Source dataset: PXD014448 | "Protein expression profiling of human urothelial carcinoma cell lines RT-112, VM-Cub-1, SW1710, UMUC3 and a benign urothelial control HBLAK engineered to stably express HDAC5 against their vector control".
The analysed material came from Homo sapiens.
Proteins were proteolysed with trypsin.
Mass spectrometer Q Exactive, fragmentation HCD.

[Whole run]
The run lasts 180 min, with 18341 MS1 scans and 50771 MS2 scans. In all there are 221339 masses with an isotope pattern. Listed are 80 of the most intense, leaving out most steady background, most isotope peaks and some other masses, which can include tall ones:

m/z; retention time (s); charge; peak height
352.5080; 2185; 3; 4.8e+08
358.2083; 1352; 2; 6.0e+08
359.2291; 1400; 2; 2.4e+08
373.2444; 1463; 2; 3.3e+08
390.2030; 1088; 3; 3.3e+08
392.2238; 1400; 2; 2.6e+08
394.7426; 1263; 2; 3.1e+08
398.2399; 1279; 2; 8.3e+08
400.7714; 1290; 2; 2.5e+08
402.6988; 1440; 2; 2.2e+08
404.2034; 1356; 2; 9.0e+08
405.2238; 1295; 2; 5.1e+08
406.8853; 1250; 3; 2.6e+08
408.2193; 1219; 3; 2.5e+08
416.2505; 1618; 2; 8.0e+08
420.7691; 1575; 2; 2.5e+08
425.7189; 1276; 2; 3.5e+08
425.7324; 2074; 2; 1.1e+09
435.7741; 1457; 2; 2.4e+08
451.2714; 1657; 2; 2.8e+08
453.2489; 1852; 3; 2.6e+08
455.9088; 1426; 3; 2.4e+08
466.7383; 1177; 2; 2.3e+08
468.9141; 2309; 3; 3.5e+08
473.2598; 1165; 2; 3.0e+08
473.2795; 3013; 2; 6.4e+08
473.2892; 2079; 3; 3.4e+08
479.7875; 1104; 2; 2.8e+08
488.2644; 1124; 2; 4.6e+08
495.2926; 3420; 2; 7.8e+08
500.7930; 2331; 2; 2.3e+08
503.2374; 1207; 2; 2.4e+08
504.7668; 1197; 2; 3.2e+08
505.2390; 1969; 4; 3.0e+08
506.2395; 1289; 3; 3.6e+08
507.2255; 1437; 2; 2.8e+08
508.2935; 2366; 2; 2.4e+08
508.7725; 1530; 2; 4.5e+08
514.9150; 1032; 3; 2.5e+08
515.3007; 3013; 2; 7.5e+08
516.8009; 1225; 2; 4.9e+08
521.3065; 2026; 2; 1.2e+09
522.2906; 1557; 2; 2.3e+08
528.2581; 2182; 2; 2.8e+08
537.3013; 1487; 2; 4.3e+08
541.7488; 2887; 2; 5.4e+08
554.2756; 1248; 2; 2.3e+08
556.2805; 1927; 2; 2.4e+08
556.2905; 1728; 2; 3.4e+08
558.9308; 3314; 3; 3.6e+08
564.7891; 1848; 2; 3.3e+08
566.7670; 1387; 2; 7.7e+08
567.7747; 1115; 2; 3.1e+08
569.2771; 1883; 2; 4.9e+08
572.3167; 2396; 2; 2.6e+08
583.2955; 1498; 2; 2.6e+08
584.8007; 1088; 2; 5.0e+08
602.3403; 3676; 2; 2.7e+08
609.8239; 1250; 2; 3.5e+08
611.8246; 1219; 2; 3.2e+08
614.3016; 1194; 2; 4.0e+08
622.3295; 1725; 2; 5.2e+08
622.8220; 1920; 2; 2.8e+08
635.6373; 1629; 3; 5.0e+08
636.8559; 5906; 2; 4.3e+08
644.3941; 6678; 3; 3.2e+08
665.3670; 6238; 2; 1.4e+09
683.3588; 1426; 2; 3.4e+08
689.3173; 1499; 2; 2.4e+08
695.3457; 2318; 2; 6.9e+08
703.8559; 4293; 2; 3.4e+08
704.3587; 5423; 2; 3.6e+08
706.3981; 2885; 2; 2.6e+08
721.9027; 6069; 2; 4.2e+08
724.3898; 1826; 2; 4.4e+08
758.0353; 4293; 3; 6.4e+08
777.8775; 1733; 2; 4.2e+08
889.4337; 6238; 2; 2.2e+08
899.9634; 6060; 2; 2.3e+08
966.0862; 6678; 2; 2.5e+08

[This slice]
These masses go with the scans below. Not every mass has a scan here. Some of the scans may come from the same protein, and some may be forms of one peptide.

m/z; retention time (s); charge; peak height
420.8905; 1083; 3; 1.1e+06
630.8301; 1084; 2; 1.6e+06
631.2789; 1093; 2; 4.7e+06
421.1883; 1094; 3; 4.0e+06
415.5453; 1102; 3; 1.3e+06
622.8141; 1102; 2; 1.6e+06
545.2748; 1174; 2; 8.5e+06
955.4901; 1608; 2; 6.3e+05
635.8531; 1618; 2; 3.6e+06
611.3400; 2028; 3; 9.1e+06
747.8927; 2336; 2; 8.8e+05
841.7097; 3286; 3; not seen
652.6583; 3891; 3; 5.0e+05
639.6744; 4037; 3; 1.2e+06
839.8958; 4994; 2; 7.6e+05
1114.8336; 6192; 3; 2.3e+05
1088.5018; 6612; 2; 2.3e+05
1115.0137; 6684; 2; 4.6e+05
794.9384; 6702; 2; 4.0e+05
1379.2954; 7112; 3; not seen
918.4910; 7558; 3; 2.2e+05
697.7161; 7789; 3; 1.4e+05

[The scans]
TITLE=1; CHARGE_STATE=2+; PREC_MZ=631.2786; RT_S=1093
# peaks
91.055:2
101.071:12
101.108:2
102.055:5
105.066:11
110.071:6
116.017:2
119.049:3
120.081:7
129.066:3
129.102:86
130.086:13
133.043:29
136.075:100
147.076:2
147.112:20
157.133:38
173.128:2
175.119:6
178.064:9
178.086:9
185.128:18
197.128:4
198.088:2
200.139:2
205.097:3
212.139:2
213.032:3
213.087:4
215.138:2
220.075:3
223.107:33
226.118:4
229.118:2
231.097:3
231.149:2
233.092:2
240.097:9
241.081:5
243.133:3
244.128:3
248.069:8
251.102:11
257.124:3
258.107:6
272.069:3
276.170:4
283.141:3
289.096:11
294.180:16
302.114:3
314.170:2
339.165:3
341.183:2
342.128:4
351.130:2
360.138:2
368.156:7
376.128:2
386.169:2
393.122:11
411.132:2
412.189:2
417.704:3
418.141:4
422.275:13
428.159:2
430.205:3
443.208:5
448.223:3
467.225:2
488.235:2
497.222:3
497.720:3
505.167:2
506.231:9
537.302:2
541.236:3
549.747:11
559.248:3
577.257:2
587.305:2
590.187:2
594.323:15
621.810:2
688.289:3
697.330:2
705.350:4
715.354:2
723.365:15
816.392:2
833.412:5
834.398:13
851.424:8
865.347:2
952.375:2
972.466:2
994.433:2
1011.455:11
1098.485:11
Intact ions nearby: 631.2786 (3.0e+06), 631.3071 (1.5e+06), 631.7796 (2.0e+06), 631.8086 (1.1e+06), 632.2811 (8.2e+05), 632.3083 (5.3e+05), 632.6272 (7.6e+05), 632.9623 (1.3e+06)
Best match: YSC(cam)QEGDKFK [99%]
Fragment assignments: y1 (147.112); y2 (294.180); y3 (422.275); y4 (537.302); y5 (594.323); y6 (723.365); y7 (851.424); y8 (1011.455); y8^2+ (506.231); y9 (1098.485); y9^2+ (549.747); b2 (251.102); b3 (411.132); y1-H2O (129.102); y1-NH3 (130.086); y2-H2O (276.170); y6-H2O (705.350); y7-H2O (833.412); y7-NH3 (834.398); y7-NH3^2+ (417.704); y8-NH3 (994.433); y8-H2O^2+ (497.222); y8-NH3^2+ (497.720); y9-NH3^2+ (541.236); b2-H2O (233.092); b3-H2O (393.122); a2 (223.107); int(SC(cam)-CO) (220.075); int(QE-H2O) (240.097); int(DK) (244.128); int(SC(cam)) (248.069); int(QE) (258.107); int(C(cam)Q) (289.096); int(SC(cam)Q) (376.128); int(C(cam)QE) (418.141); int(SC(cam)QE) (505.167); immonium Q (101.071); immonium K (101.108); immonium E (102.055); immonium F (120.081); immonium C(cam) (133.043); immonium Y (136.075)

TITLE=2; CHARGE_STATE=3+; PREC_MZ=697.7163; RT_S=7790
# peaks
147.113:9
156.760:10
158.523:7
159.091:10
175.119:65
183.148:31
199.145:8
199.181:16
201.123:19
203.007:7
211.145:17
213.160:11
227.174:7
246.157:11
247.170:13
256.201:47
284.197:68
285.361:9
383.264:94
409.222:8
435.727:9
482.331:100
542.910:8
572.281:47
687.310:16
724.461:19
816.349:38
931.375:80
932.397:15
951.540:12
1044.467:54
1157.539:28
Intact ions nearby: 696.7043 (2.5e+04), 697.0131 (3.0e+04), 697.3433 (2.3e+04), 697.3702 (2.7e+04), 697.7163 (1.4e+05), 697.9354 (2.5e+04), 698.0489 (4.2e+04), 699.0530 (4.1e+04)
Best match: (cam)-ILVVIEPLLIDEDYYAR [70%]; anything else [30%]
Fragment assignments: y1 (175.119); y2 (246.157); y3 (409.222); y4 (572.281); y5 (687.310); y6 (816.349); y7 (931.375); y8 (1044.467); y9 (1157.539); b2 (284.197); b3 (383.264); b4 (482.331); b6 (724.461); a2 (256.201); int(PL-CO) (183.148); int(VV) (199.145); int(LL-CO) (199.181); int(PL) (211.145); int(LV) (213.160); int(LL) (227.174)

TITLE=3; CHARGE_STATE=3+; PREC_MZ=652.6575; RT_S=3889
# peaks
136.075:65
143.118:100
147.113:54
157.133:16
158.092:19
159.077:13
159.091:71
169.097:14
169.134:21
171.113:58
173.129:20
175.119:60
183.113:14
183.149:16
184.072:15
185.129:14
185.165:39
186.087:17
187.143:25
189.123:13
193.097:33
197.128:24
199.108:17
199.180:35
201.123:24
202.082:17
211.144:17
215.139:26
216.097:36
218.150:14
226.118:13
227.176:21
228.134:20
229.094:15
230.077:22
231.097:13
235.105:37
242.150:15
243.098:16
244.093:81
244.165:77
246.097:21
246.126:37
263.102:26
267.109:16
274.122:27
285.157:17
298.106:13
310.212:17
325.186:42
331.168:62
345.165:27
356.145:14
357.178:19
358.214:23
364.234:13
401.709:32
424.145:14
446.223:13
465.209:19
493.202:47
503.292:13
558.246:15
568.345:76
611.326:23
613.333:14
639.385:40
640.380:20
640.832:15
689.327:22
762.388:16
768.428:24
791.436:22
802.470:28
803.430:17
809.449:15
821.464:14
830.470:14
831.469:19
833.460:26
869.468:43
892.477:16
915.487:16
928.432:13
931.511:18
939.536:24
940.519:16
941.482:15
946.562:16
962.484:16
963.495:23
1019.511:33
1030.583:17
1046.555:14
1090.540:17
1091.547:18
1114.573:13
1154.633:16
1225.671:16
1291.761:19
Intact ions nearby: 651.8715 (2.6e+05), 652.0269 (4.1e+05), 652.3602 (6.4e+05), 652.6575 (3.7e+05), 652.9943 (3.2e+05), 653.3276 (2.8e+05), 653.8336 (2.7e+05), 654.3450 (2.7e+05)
Best match: NDDSWLASQHSLVSQLR [90%]
Fragment assignments: y1 (175.119); y4 (503.292); y7 (802.470); y8 (939.536); y10 (1154.633); y11 (1225.671); y11^2+ (613.333); b2 (230.077); y1-NH3 (158.092); a2 (202.082); immonium W (159.091)

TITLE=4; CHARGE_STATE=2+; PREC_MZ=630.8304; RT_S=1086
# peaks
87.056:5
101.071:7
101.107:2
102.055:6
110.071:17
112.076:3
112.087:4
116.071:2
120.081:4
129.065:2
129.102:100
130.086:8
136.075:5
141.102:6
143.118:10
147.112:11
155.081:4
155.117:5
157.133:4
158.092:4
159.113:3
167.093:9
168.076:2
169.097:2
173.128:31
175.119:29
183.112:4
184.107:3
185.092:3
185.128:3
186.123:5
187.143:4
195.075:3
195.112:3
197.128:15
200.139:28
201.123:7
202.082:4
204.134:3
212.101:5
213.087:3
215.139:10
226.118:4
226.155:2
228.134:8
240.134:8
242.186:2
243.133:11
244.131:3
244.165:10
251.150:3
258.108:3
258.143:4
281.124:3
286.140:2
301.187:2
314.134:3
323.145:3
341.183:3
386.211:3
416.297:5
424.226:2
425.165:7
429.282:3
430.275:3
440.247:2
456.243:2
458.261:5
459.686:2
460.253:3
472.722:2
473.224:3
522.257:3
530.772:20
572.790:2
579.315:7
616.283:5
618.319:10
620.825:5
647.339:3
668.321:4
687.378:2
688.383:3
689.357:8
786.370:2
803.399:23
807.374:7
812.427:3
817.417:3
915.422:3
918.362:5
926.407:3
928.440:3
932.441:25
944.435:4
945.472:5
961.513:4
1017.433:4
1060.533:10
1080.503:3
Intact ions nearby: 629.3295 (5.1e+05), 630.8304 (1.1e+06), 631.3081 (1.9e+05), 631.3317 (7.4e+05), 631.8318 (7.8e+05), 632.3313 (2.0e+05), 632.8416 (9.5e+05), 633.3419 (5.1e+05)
Best match: SIKENASAGVER [99%]
Fragment assignments: y1 (175.119); y4 (460.253); y6 (618.319); y7 (689.357); y8 (803.399); y9 (932.441); y10 (1060.533); y10^2+ (530.772); b2 (201.123); b4 (458.261); y1-NH3 (158.092); y8-NH3 (786.370); y9-NH3 (915.422); y10-NH3^2+ (522.257); b2-H2O (183.112); b4-H2O (440.247); a2 (173.128); int(AGV) (228.134); int(GVE) (286.140); immonium N (87.056); immonium K (101.107); immonium E (102.055); immonium R-NH3 (112.087)

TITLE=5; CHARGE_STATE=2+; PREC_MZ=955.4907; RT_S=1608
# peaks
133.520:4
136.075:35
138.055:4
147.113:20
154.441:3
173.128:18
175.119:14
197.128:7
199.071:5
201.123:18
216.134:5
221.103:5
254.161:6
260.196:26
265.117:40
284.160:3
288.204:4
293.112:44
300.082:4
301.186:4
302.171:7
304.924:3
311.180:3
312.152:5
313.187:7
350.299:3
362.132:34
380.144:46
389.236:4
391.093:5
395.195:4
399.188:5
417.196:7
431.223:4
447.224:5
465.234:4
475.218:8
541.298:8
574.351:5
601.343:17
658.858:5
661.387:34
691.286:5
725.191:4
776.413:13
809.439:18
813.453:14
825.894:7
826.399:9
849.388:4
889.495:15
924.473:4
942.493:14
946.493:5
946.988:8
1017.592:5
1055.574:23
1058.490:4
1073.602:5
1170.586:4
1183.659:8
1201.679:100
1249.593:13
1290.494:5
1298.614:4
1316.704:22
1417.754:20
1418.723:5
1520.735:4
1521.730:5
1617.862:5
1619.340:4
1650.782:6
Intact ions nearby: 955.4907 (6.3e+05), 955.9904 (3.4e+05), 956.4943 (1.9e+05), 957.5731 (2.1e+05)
Best match: YESLTDPSKLDSGKELK [99%]
Fragment assignments: y1 (147.113); y2 (260.196); y3 (389.236); y5 (574.351); y6 (661.387); y7 (776.413); y8 (889.495); y9 (1017.592); y11 (1201.679); y11^2+ (601.343); y12 (1316.704); y12^2+ (658.858); y13 (1417.754); y15 (1617.862); y15^2+ (809.439); b2 (293.112); b3 (380.144); b11 (1249.593); b14 (1521.730); b15 (1650.782); b15^2+ (825.894); y11-H2O (1183.659); b3-H2O (362.132); b4-H2O (475.218); b6-H2O (691.286); a2 (265.117); precursor-H2O^2+ (946.493); precursor-NH3^2+ (946.988); int(SL-CO) (173.128); int(SL) (201.123); int(SK) (216.134); int(SLT-H2O) (284.160); int(SLT) (302.171); int(PSK) (313.187); int(SLTD) (417.196); int(PSKLD) (541.298); immonium Y (136.075); b15^2+ iso1 (826.399)

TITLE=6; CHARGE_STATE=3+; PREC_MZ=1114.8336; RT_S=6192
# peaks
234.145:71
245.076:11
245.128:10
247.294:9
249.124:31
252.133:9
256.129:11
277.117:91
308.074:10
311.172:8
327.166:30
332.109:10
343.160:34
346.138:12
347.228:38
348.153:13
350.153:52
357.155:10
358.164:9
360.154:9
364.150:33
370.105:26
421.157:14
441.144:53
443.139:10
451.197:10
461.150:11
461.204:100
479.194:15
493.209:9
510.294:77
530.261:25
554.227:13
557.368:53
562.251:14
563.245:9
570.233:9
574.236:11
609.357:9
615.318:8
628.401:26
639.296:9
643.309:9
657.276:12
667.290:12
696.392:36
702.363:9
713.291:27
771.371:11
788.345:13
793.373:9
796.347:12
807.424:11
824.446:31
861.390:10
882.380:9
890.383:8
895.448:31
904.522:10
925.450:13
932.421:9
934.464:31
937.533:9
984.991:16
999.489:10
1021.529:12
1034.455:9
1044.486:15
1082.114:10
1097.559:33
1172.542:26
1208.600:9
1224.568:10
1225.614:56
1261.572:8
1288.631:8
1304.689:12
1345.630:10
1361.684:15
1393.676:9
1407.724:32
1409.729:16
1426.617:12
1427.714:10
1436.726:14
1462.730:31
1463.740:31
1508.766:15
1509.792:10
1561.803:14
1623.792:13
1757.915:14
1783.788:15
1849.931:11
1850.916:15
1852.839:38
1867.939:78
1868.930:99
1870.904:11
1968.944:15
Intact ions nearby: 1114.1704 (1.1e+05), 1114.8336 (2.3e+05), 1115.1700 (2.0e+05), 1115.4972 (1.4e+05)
Best match: unknown

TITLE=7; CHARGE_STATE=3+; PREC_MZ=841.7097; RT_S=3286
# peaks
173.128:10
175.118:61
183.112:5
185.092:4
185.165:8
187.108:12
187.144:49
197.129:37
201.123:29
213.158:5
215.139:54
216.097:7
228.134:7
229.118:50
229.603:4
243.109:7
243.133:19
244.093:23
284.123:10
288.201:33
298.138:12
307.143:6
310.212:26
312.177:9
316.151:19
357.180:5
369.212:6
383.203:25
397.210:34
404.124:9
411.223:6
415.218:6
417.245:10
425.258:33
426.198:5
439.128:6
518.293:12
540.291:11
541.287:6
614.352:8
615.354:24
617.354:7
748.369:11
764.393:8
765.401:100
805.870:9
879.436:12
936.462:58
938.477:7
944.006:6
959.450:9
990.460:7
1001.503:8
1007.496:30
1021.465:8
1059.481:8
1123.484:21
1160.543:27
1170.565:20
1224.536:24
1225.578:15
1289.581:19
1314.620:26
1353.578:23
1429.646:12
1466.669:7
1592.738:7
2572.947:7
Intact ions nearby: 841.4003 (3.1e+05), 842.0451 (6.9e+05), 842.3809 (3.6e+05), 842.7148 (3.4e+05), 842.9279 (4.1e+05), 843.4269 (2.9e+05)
Best match: IDVSINEC(cam)YDGSYAGNPQDIHR [95%]
Fragment assignments: y1 (175.118); y2 (312.177); y3 (425.258); y4 (540.291); y6 (765.401); y6^2+ (383.203); y7 (879.436); y8 (936.462); y9 (1007.496); y10 (1170.565); y12 (1314.620); y13 (1429.646); b2 (229.118); b4 (415.218); y6-NH3 (748.369); b4-H2O (397.210); a2 (201.123); int(VS) (187.108); int(NE-CO) (216.097); int(IN) (228.134); int(AGN) (243.109); int(NE) (244.093); int(NEC(cam)) (404.124); int(C(cam)YD) (439.128)

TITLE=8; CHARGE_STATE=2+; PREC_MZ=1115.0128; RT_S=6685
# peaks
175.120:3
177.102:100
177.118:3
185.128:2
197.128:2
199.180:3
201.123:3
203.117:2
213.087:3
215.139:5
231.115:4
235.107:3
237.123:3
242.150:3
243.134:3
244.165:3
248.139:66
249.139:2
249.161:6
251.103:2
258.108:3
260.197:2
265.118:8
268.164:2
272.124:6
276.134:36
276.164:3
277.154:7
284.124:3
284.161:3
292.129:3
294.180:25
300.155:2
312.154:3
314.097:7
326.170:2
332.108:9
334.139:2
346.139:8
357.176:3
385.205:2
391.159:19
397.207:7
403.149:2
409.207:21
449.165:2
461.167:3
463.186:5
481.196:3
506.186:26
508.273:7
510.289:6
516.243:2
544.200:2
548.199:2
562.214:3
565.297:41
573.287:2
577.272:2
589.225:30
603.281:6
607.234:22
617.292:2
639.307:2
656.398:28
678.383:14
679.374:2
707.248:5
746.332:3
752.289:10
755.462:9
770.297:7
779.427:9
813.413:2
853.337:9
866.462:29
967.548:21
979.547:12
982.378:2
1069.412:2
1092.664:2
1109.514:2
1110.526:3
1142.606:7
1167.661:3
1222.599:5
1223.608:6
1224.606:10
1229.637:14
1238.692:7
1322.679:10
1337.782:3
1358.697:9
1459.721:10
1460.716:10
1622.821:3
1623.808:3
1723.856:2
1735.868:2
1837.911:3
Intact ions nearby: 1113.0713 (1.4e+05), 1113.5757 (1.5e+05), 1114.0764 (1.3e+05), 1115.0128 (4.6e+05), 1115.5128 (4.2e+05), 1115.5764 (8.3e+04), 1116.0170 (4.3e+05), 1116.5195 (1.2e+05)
Best match: (cam)-FADDTYTESYISTIGVDFK [75%]; anything else [25%]
Fragment assignments: y2 (294.180); y3 (409.207); y4 (508.273); y5 (565.297); y6 (678.383); y7 (779.427); y8 (866.462); y9 (979.547); y10 (1142.606); y11 (1229.637); y13 (1459.721); b2 (276.134); b3 (391.159); b4 (506.186); b5 (607.234); b6 (770.297); y2-NH3 (277.154); b5-H2O (589.225); b6-H2O (752.289); b7-H2O (853.337); b8-H2O (982.378); b9-H2O (1069.412); a1 (177.102); a2 (248.139); int(TI-H2O) (197.128); int(IS) (201.123); int(TI) (215.139); int(TY-CO) (237.123); int(SY) (251.103); int(TY) (265.118); int(GVD) (272.124); int(DDT-H2O) (314.097); int(DDT) (332.108); int(IGVD) (385.205); y13 iso1 (1460.716)

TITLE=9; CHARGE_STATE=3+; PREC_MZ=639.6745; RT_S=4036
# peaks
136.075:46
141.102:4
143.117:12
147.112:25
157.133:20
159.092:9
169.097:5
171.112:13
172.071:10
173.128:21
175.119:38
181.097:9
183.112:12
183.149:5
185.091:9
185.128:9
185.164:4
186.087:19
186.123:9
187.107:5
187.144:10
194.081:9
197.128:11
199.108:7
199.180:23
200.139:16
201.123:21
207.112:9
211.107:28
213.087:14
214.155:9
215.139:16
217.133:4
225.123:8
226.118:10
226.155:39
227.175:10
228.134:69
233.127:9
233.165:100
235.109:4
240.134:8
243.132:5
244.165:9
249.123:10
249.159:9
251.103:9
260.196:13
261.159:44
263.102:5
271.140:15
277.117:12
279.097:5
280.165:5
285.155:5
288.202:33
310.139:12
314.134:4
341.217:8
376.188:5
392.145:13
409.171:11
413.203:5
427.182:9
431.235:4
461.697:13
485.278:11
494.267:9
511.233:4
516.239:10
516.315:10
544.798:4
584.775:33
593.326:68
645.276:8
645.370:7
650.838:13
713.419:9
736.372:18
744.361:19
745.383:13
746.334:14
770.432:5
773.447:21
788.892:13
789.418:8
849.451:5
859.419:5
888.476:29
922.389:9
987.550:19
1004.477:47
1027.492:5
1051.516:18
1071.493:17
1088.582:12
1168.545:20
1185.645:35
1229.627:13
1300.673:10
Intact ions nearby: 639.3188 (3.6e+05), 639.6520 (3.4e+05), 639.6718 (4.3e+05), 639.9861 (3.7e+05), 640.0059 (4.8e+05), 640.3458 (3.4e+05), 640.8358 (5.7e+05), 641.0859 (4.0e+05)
Best match: VQLFEDPTVDKEVEIR [90%]
Fragment assignments: y1 (175.119); y2 (288.202); y4 (516.315); y6 (773.447); y7 (888.476); y8 (987.550); y9 (1088.582); y9^2+ (544.798); y10 (1185.645); y10^2+ (593.326); y11 (1300.673); y11^2+ (650.838); y13^2+ (788.892); b2 (228.134); b3 (341.217); b2-NH3 (211.107); a2 (200.139); int(DPT) (314.134); int(FED) (392.145); int(DPTV) (413.203)

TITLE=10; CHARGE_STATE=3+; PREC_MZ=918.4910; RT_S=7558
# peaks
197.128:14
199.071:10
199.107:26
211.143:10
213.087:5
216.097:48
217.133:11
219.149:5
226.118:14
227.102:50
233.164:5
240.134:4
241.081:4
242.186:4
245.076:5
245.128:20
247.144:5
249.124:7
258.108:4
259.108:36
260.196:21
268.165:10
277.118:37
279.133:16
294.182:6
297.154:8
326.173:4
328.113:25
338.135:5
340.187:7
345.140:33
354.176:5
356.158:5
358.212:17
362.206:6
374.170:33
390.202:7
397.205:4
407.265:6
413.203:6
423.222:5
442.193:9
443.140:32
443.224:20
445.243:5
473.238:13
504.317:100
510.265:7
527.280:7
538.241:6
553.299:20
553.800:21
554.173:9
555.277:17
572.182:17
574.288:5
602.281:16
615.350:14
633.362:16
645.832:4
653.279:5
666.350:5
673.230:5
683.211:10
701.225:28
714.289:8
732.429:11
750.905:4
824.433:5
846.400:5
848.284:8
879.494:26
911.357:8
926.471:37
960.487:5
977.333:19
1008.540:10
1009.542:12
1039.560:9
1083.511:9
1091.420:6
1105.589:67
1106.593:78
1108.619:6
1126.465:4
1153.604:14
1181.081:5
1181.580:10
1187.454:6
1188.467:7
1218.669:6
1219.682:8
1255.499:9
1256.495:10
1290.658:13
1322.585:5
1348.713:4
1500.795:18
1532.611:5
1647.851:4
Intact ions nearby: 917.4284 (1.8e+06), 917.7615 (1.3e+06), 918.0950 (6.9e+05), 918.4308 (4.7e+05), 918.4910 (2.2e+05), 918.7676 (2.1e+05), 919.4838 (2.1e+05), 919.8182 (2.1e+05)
Best match: unidentified

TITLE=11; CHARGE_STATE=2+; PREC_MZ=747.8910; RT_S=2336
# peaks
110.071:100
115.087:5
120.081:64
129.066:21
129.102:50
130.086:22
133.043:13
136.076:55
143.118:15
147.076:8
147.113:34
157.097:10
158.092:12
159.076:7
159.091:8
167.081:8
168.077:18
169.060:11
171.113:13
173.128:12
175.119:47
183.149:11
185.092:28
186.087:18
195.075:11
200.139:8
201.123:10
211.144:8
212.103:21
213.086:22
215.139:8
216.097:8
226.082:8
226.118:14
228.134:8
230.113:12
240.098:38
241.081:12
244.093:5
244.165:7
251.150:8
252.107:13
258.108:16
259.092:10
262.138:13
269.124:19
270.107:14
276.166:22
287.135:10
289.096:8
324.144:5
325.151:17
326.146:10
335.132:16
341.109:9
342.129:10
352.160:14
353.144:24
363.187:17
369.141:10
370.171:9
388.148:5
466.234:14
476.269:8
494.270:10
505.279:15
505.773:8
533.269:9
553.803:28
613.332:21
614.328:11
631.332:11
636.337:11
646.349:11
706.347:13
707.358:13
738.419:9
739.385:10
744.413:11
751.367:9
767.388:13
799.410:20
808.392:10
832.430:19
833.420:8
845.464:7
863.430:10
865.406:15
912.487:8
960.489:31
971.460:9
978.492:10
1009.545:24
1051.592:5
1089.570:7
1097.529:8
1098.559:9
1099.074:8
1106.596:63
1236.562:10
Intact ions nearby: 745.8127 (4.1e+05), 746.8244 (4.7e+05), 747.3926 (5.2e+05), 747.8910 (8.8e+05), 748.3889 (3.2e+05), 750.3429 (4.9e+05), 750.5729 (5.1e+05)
Best match: no peptide assigned

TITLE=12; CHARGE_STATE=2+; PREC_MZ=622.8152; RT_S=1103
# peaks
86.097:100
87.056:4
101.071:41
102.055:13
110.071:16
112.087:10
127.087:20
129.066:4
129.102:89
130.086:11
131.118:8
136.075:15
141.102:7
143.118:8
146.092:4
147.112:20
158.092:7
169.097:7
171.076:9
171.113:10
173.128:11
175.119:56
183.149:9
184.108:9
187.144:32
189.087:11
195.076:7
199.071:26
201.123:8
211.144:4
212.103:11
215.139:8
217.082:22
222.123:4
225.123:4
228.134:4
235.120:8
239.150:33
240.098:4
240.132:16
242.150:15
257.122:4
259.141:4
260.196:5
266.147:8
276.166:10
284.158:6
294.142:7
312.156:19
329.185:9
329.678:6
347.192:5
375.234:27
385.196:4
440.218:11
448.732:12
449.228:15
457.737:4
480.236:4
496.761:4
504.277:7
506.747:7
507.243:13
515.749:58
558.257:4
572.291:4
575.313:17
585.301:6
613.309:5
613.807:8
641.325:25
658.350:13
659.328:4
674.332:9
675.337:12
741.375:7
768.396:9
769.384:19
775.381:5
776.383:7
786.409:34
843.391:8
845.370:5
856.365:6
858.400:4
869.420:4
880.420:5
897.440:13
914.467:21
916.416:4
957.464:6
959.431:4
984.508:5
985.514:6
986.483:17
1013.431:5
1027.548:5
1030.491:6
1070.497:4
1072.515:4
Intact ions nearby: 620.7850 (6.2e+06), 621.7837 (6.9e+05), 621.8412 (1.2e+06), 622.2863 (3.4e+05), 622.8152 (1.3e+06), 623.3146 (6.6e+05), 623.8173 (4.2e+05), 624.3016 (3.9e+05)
Best match: TLPASAEERDR [90%]
Fragment assignments: y1 (175.119); y9 (1030.491); y9^2+ (515.749); y10^2+ (572.291); b2 (215.139); y1-NH3 (158.092); y4-NH3 (558.257); y7-NH3 (845.370); y8-NH3 (916.416); y9-H2O^2+ (506.747); a2 (187.144); precursor-H2O^2+ (613.807); immonium L/I (86.097); immonium E (102.055); immonium R-NH3 (112.087)

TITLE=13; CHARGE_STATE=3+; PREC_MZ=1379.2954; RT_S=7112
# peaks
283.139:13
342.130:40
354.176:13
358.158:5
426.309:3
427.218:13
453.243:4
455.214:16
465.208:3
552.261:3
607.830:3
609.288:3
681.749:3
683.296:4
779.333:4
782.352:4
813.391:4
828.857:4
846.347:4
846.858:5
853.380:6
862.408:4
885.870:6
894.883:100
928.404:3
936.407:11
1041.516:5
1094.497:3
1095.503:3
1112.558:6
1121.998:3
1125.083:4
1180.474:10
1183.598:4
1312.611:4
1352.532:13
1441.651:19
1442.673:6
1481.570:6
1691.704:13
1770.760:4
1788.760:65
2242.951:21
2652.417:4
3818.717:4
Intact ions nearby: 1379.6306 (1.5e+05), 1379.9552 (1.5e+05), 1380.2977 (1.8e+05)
Best match: LGLGIDEDEVAAEEPNAAVPDEIPPLEGDEDASRMEEVD [90%]
Fragment assignments: y8 (936.407); y10 (1180.474); y12 (1352.532); y13 (1481.570); y15 (1691.704); y15^2+ (846.347); y16 (1788.760); y16^2+ (894.883); y20 (2242.951); y20^2+ (1121.998); b8 (813.391); b10 (1041.516); b11 (1112.558); b12 (1183.598); b13 (1312.611); b14 (1441.651); y16-H2O (1770.760); y16-H2O^2+ (885.870); int(PNA) (283.139); int(PDE) (342.130); int(PNAA) (354.176); int(IDE) (358.158); int(PNAAV) (453.243); int(PDEI) (455.214); int(PPLEGD) (609.288)

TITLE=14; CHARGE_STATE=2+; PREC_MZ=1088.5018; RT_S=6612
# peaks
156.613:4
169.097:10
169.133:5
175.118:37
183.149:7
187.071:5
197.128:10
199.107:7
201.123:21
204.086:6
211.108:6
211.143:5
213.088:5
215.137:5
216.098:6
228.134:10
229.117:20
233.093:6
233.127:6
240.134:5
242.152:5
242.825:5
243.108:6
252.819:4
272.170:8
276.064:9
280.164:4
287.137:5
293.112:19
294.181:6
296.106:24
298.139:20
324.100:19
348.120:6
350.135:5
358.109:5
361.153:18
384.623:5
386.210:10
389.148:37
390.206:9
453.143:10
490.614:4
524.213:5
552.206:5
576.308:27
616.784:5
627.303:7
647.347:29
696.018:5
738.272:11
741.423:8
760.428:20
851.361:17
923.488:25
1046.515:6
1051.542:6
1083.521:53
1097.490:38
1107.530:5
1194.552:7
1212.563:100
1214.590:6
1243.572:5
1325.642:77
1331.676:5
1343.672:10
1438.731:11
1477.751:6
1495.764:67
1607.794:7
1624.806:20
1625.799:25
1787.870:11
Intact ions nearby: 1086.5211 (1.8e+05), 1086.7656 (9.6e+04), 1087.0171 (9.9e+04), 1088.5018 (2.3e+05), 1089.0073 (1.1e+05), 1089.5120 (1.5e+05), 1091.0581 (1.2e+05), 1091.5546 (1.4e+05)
Best match: LDC(cam)YEGLIEC(cam)YLASNSIR [99%]
Fragment assignments: y1 (175.118); y5 (576.308); y6 (647.347); y7 (760.428); y8 (923.488); y9 (1083.521); y10 (1212.563); y11 (1325.642); y12 (1438.731); y13 (1495.764); y14 (1624.806); y15 (1787.870); b2 (229.117); b3 (389.148); b4 (552.206); b6 (738.272); b7 (851.361); y10-H2O (1194.552); y13-H2O (1477.751); y14-NH3 (1607.794); b2-H2O (211.108); a2 (201.123); a3 (361.153); a4 (524.213); int(EG) (187.071); int(DC(cam)) (276.064); int(YE) (293.112); int(C(cam)Y-CO) (296.106); int(C(cam)Y) (324.100); int(YEG) (350.135); int(C(cam)YE) (453.143); y14 iso1 (1625.799)

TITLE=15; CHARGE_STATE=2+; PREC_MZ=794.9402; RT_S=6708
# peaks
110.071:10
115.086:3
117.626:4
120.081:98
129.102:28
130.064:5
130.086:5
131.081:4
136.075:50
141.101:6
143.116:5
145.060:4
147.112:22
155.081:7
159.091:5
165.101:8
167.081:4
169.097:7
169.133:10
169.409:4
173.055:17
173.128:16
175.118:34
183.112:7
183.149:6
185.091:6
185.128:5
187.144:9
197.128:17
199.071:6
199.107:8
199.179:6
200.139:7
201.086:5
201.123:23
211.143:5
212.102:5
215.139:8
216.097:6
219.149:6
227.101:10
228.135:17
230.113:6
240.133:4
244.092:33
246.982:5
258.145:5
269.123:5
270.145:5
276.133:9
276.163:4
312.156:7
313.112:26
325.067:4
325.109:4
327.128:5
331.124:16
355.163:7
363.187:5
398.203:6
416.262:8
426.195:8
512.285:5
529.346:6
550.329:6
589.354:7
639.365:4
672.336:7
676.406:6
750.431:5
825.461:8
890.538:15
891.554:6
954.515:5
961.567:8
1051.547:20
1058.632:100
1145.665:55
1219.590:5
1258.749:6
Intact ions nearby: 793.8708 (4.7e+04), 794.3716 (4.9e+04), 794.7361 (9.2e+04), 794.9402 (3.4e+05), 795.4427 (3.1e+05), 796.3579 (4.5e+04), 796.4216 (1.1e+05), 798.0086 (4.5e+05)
Best match: DGASLSPATLFIQIR [99%]
Fragment assignments: y1 (175.118); y3 (416.262); y4 (529.346); y5 (676.406); y7 (890.538); y9 (1058.632); y10 (1145.665); y11 (1258.749); b2 (173.055); b3 (244.092); b4 (331.124); b4-H2O (313.112); b5-H2O (426.195); a2 (145.060); a3 (216.097); int(PA-CO) (141.101); int(SP-H2O) (167.081); int(PA) (169.097); int(SL-CO) (173.128); int(SL-H2O) (183.112); int(SP) (185.091); int(TL-CO) (187.144); int(TL-H2O) (197.128); int(SL) (201.123); int(TL) (215.139); int(PAT) (270.145); immonium F (120.081)

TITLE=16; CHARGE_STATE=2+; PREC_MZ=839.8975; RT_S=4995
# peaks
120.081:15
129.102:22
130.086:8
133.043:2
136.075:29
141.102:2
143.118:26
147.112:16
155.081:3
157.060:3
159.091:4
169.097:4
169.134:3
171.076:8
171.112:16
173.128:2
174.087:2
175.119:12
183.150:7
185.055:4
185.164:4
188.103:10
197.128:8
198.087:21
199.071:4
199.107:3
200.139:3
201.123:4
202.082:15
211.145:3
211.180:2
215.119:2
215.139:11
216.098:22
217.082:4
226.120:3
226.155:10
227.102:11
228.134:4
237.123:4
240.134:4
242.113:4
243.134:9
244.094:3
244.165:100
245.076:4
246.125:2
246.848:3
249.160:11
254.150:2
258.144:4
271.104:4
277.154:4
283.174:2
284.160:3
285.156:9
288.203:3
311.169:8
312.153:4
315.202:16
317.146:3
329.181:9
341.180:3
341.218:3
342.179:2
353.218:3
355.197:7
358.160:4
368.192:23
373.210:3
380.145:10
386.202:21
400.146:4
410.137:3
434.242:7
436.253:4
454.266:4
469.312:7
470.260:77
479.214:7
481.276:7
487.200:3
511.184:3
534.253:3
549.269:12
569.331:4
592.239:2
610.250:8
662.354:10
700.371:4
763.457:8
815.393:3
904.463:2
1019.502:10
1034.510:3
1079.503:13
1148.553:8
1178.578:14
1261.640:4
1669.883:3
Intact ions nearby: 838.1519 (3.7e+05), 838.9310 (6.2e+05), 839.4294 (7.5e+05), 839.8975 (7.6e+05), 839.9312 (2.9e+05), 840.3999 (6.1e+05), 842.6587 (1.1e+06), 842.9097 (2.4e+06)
Best match: SNSELEDEILC(cam)LEK [90%]
Fragment assignments: y1 (147.112); y4 (549.269); y5 (662.354); y7 (904.463); y8 (1019.502); y9 (1148.553); y10 (1261.640); b2 (202.082); y1-H2O (129.102); y1-NH3 (130.086); y2-H2O (258.144); b2-NH3 (185.055); b3-H2O (271.104); b4-H2O (400.146); a2 (174.087); immonium C(cam) (133.043)
Probable second peptide in the scan: GINTLVTYDMVPEPK/2 at m/z 838.93, with b2 (171.112); y2 (244.165); b3 (285.156); y3 (373.210); b4 (386.202); y4 (470.260); y5 (569.331); y6 (700.371); y7 (815.393); y9 (1079.503); y10 (1178.578)

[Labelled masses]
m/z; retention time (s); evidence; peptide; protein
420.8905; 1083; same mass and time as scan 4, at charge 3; SIKENASAGVER; RAB13
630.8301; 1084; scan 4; SIKENASAGVER; RAB13
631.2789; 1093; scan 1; YSC(cam)QEGDKFK; S100A2
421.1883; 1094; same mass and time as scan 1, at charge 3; YSC(cam)QEGDKFK; S100A2
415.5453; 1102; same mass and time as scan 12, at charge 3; TLPASAEERDR; FAM83H
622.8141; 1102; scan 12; TLPASAEERDR; FAM83H
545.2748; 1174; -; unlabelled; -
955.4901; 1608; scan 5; YESLTDPSKLDSGKELK; HSP90AB1 (or a close relative)
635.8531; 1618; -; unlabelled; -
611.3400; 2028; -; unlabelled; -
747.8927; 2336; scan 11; unlabelled; -
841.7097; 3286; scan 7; IDVSINEC(cam)YDGSYAGNPQDIHR; SUZ12
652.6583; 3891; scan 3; NDDSWLASQHSLVSQLR; TRRAP
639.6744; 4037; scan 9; VQLFEDPTVDKEVEIR; MNAT1
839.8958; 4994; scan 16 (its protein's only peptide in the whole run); SNSELEDEILC(cam)LEK; CTAGE15 (or a close relative) (rests on one peptide)
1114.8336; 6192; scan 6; unlabelled; -
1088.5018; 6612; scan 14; LDC(cam)YEGLIEC(cam)YLASNSIR; ANAPC7
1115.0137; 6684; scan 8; (cam)-FADDTYTESYISTIGVDFK (uncertain); RAB1A (or a close relative), if the peptide is right
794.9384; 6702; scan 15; DGASLSPATLFIQIR; PLCD3
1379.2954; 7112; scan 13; LGLGIDEDEVAAEEPNAAVPDEIPPLEGDEDASRMEEVD; HSP90AB1
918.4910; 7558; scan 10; unlabelled; -
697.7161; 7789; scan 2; (cam)-ILVVIEPLLIDEDYYAR (uncertain); SF3B1, if the peptide is right

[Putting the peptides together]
- Scans 5 and 13: 2 peptides of Heat shock protein HSP 90-beta (HSP90AB1, P08238). These scans cover residues 56-72 and 686-724 of its 724 residues. 1 of the peptides could also come from a close relative.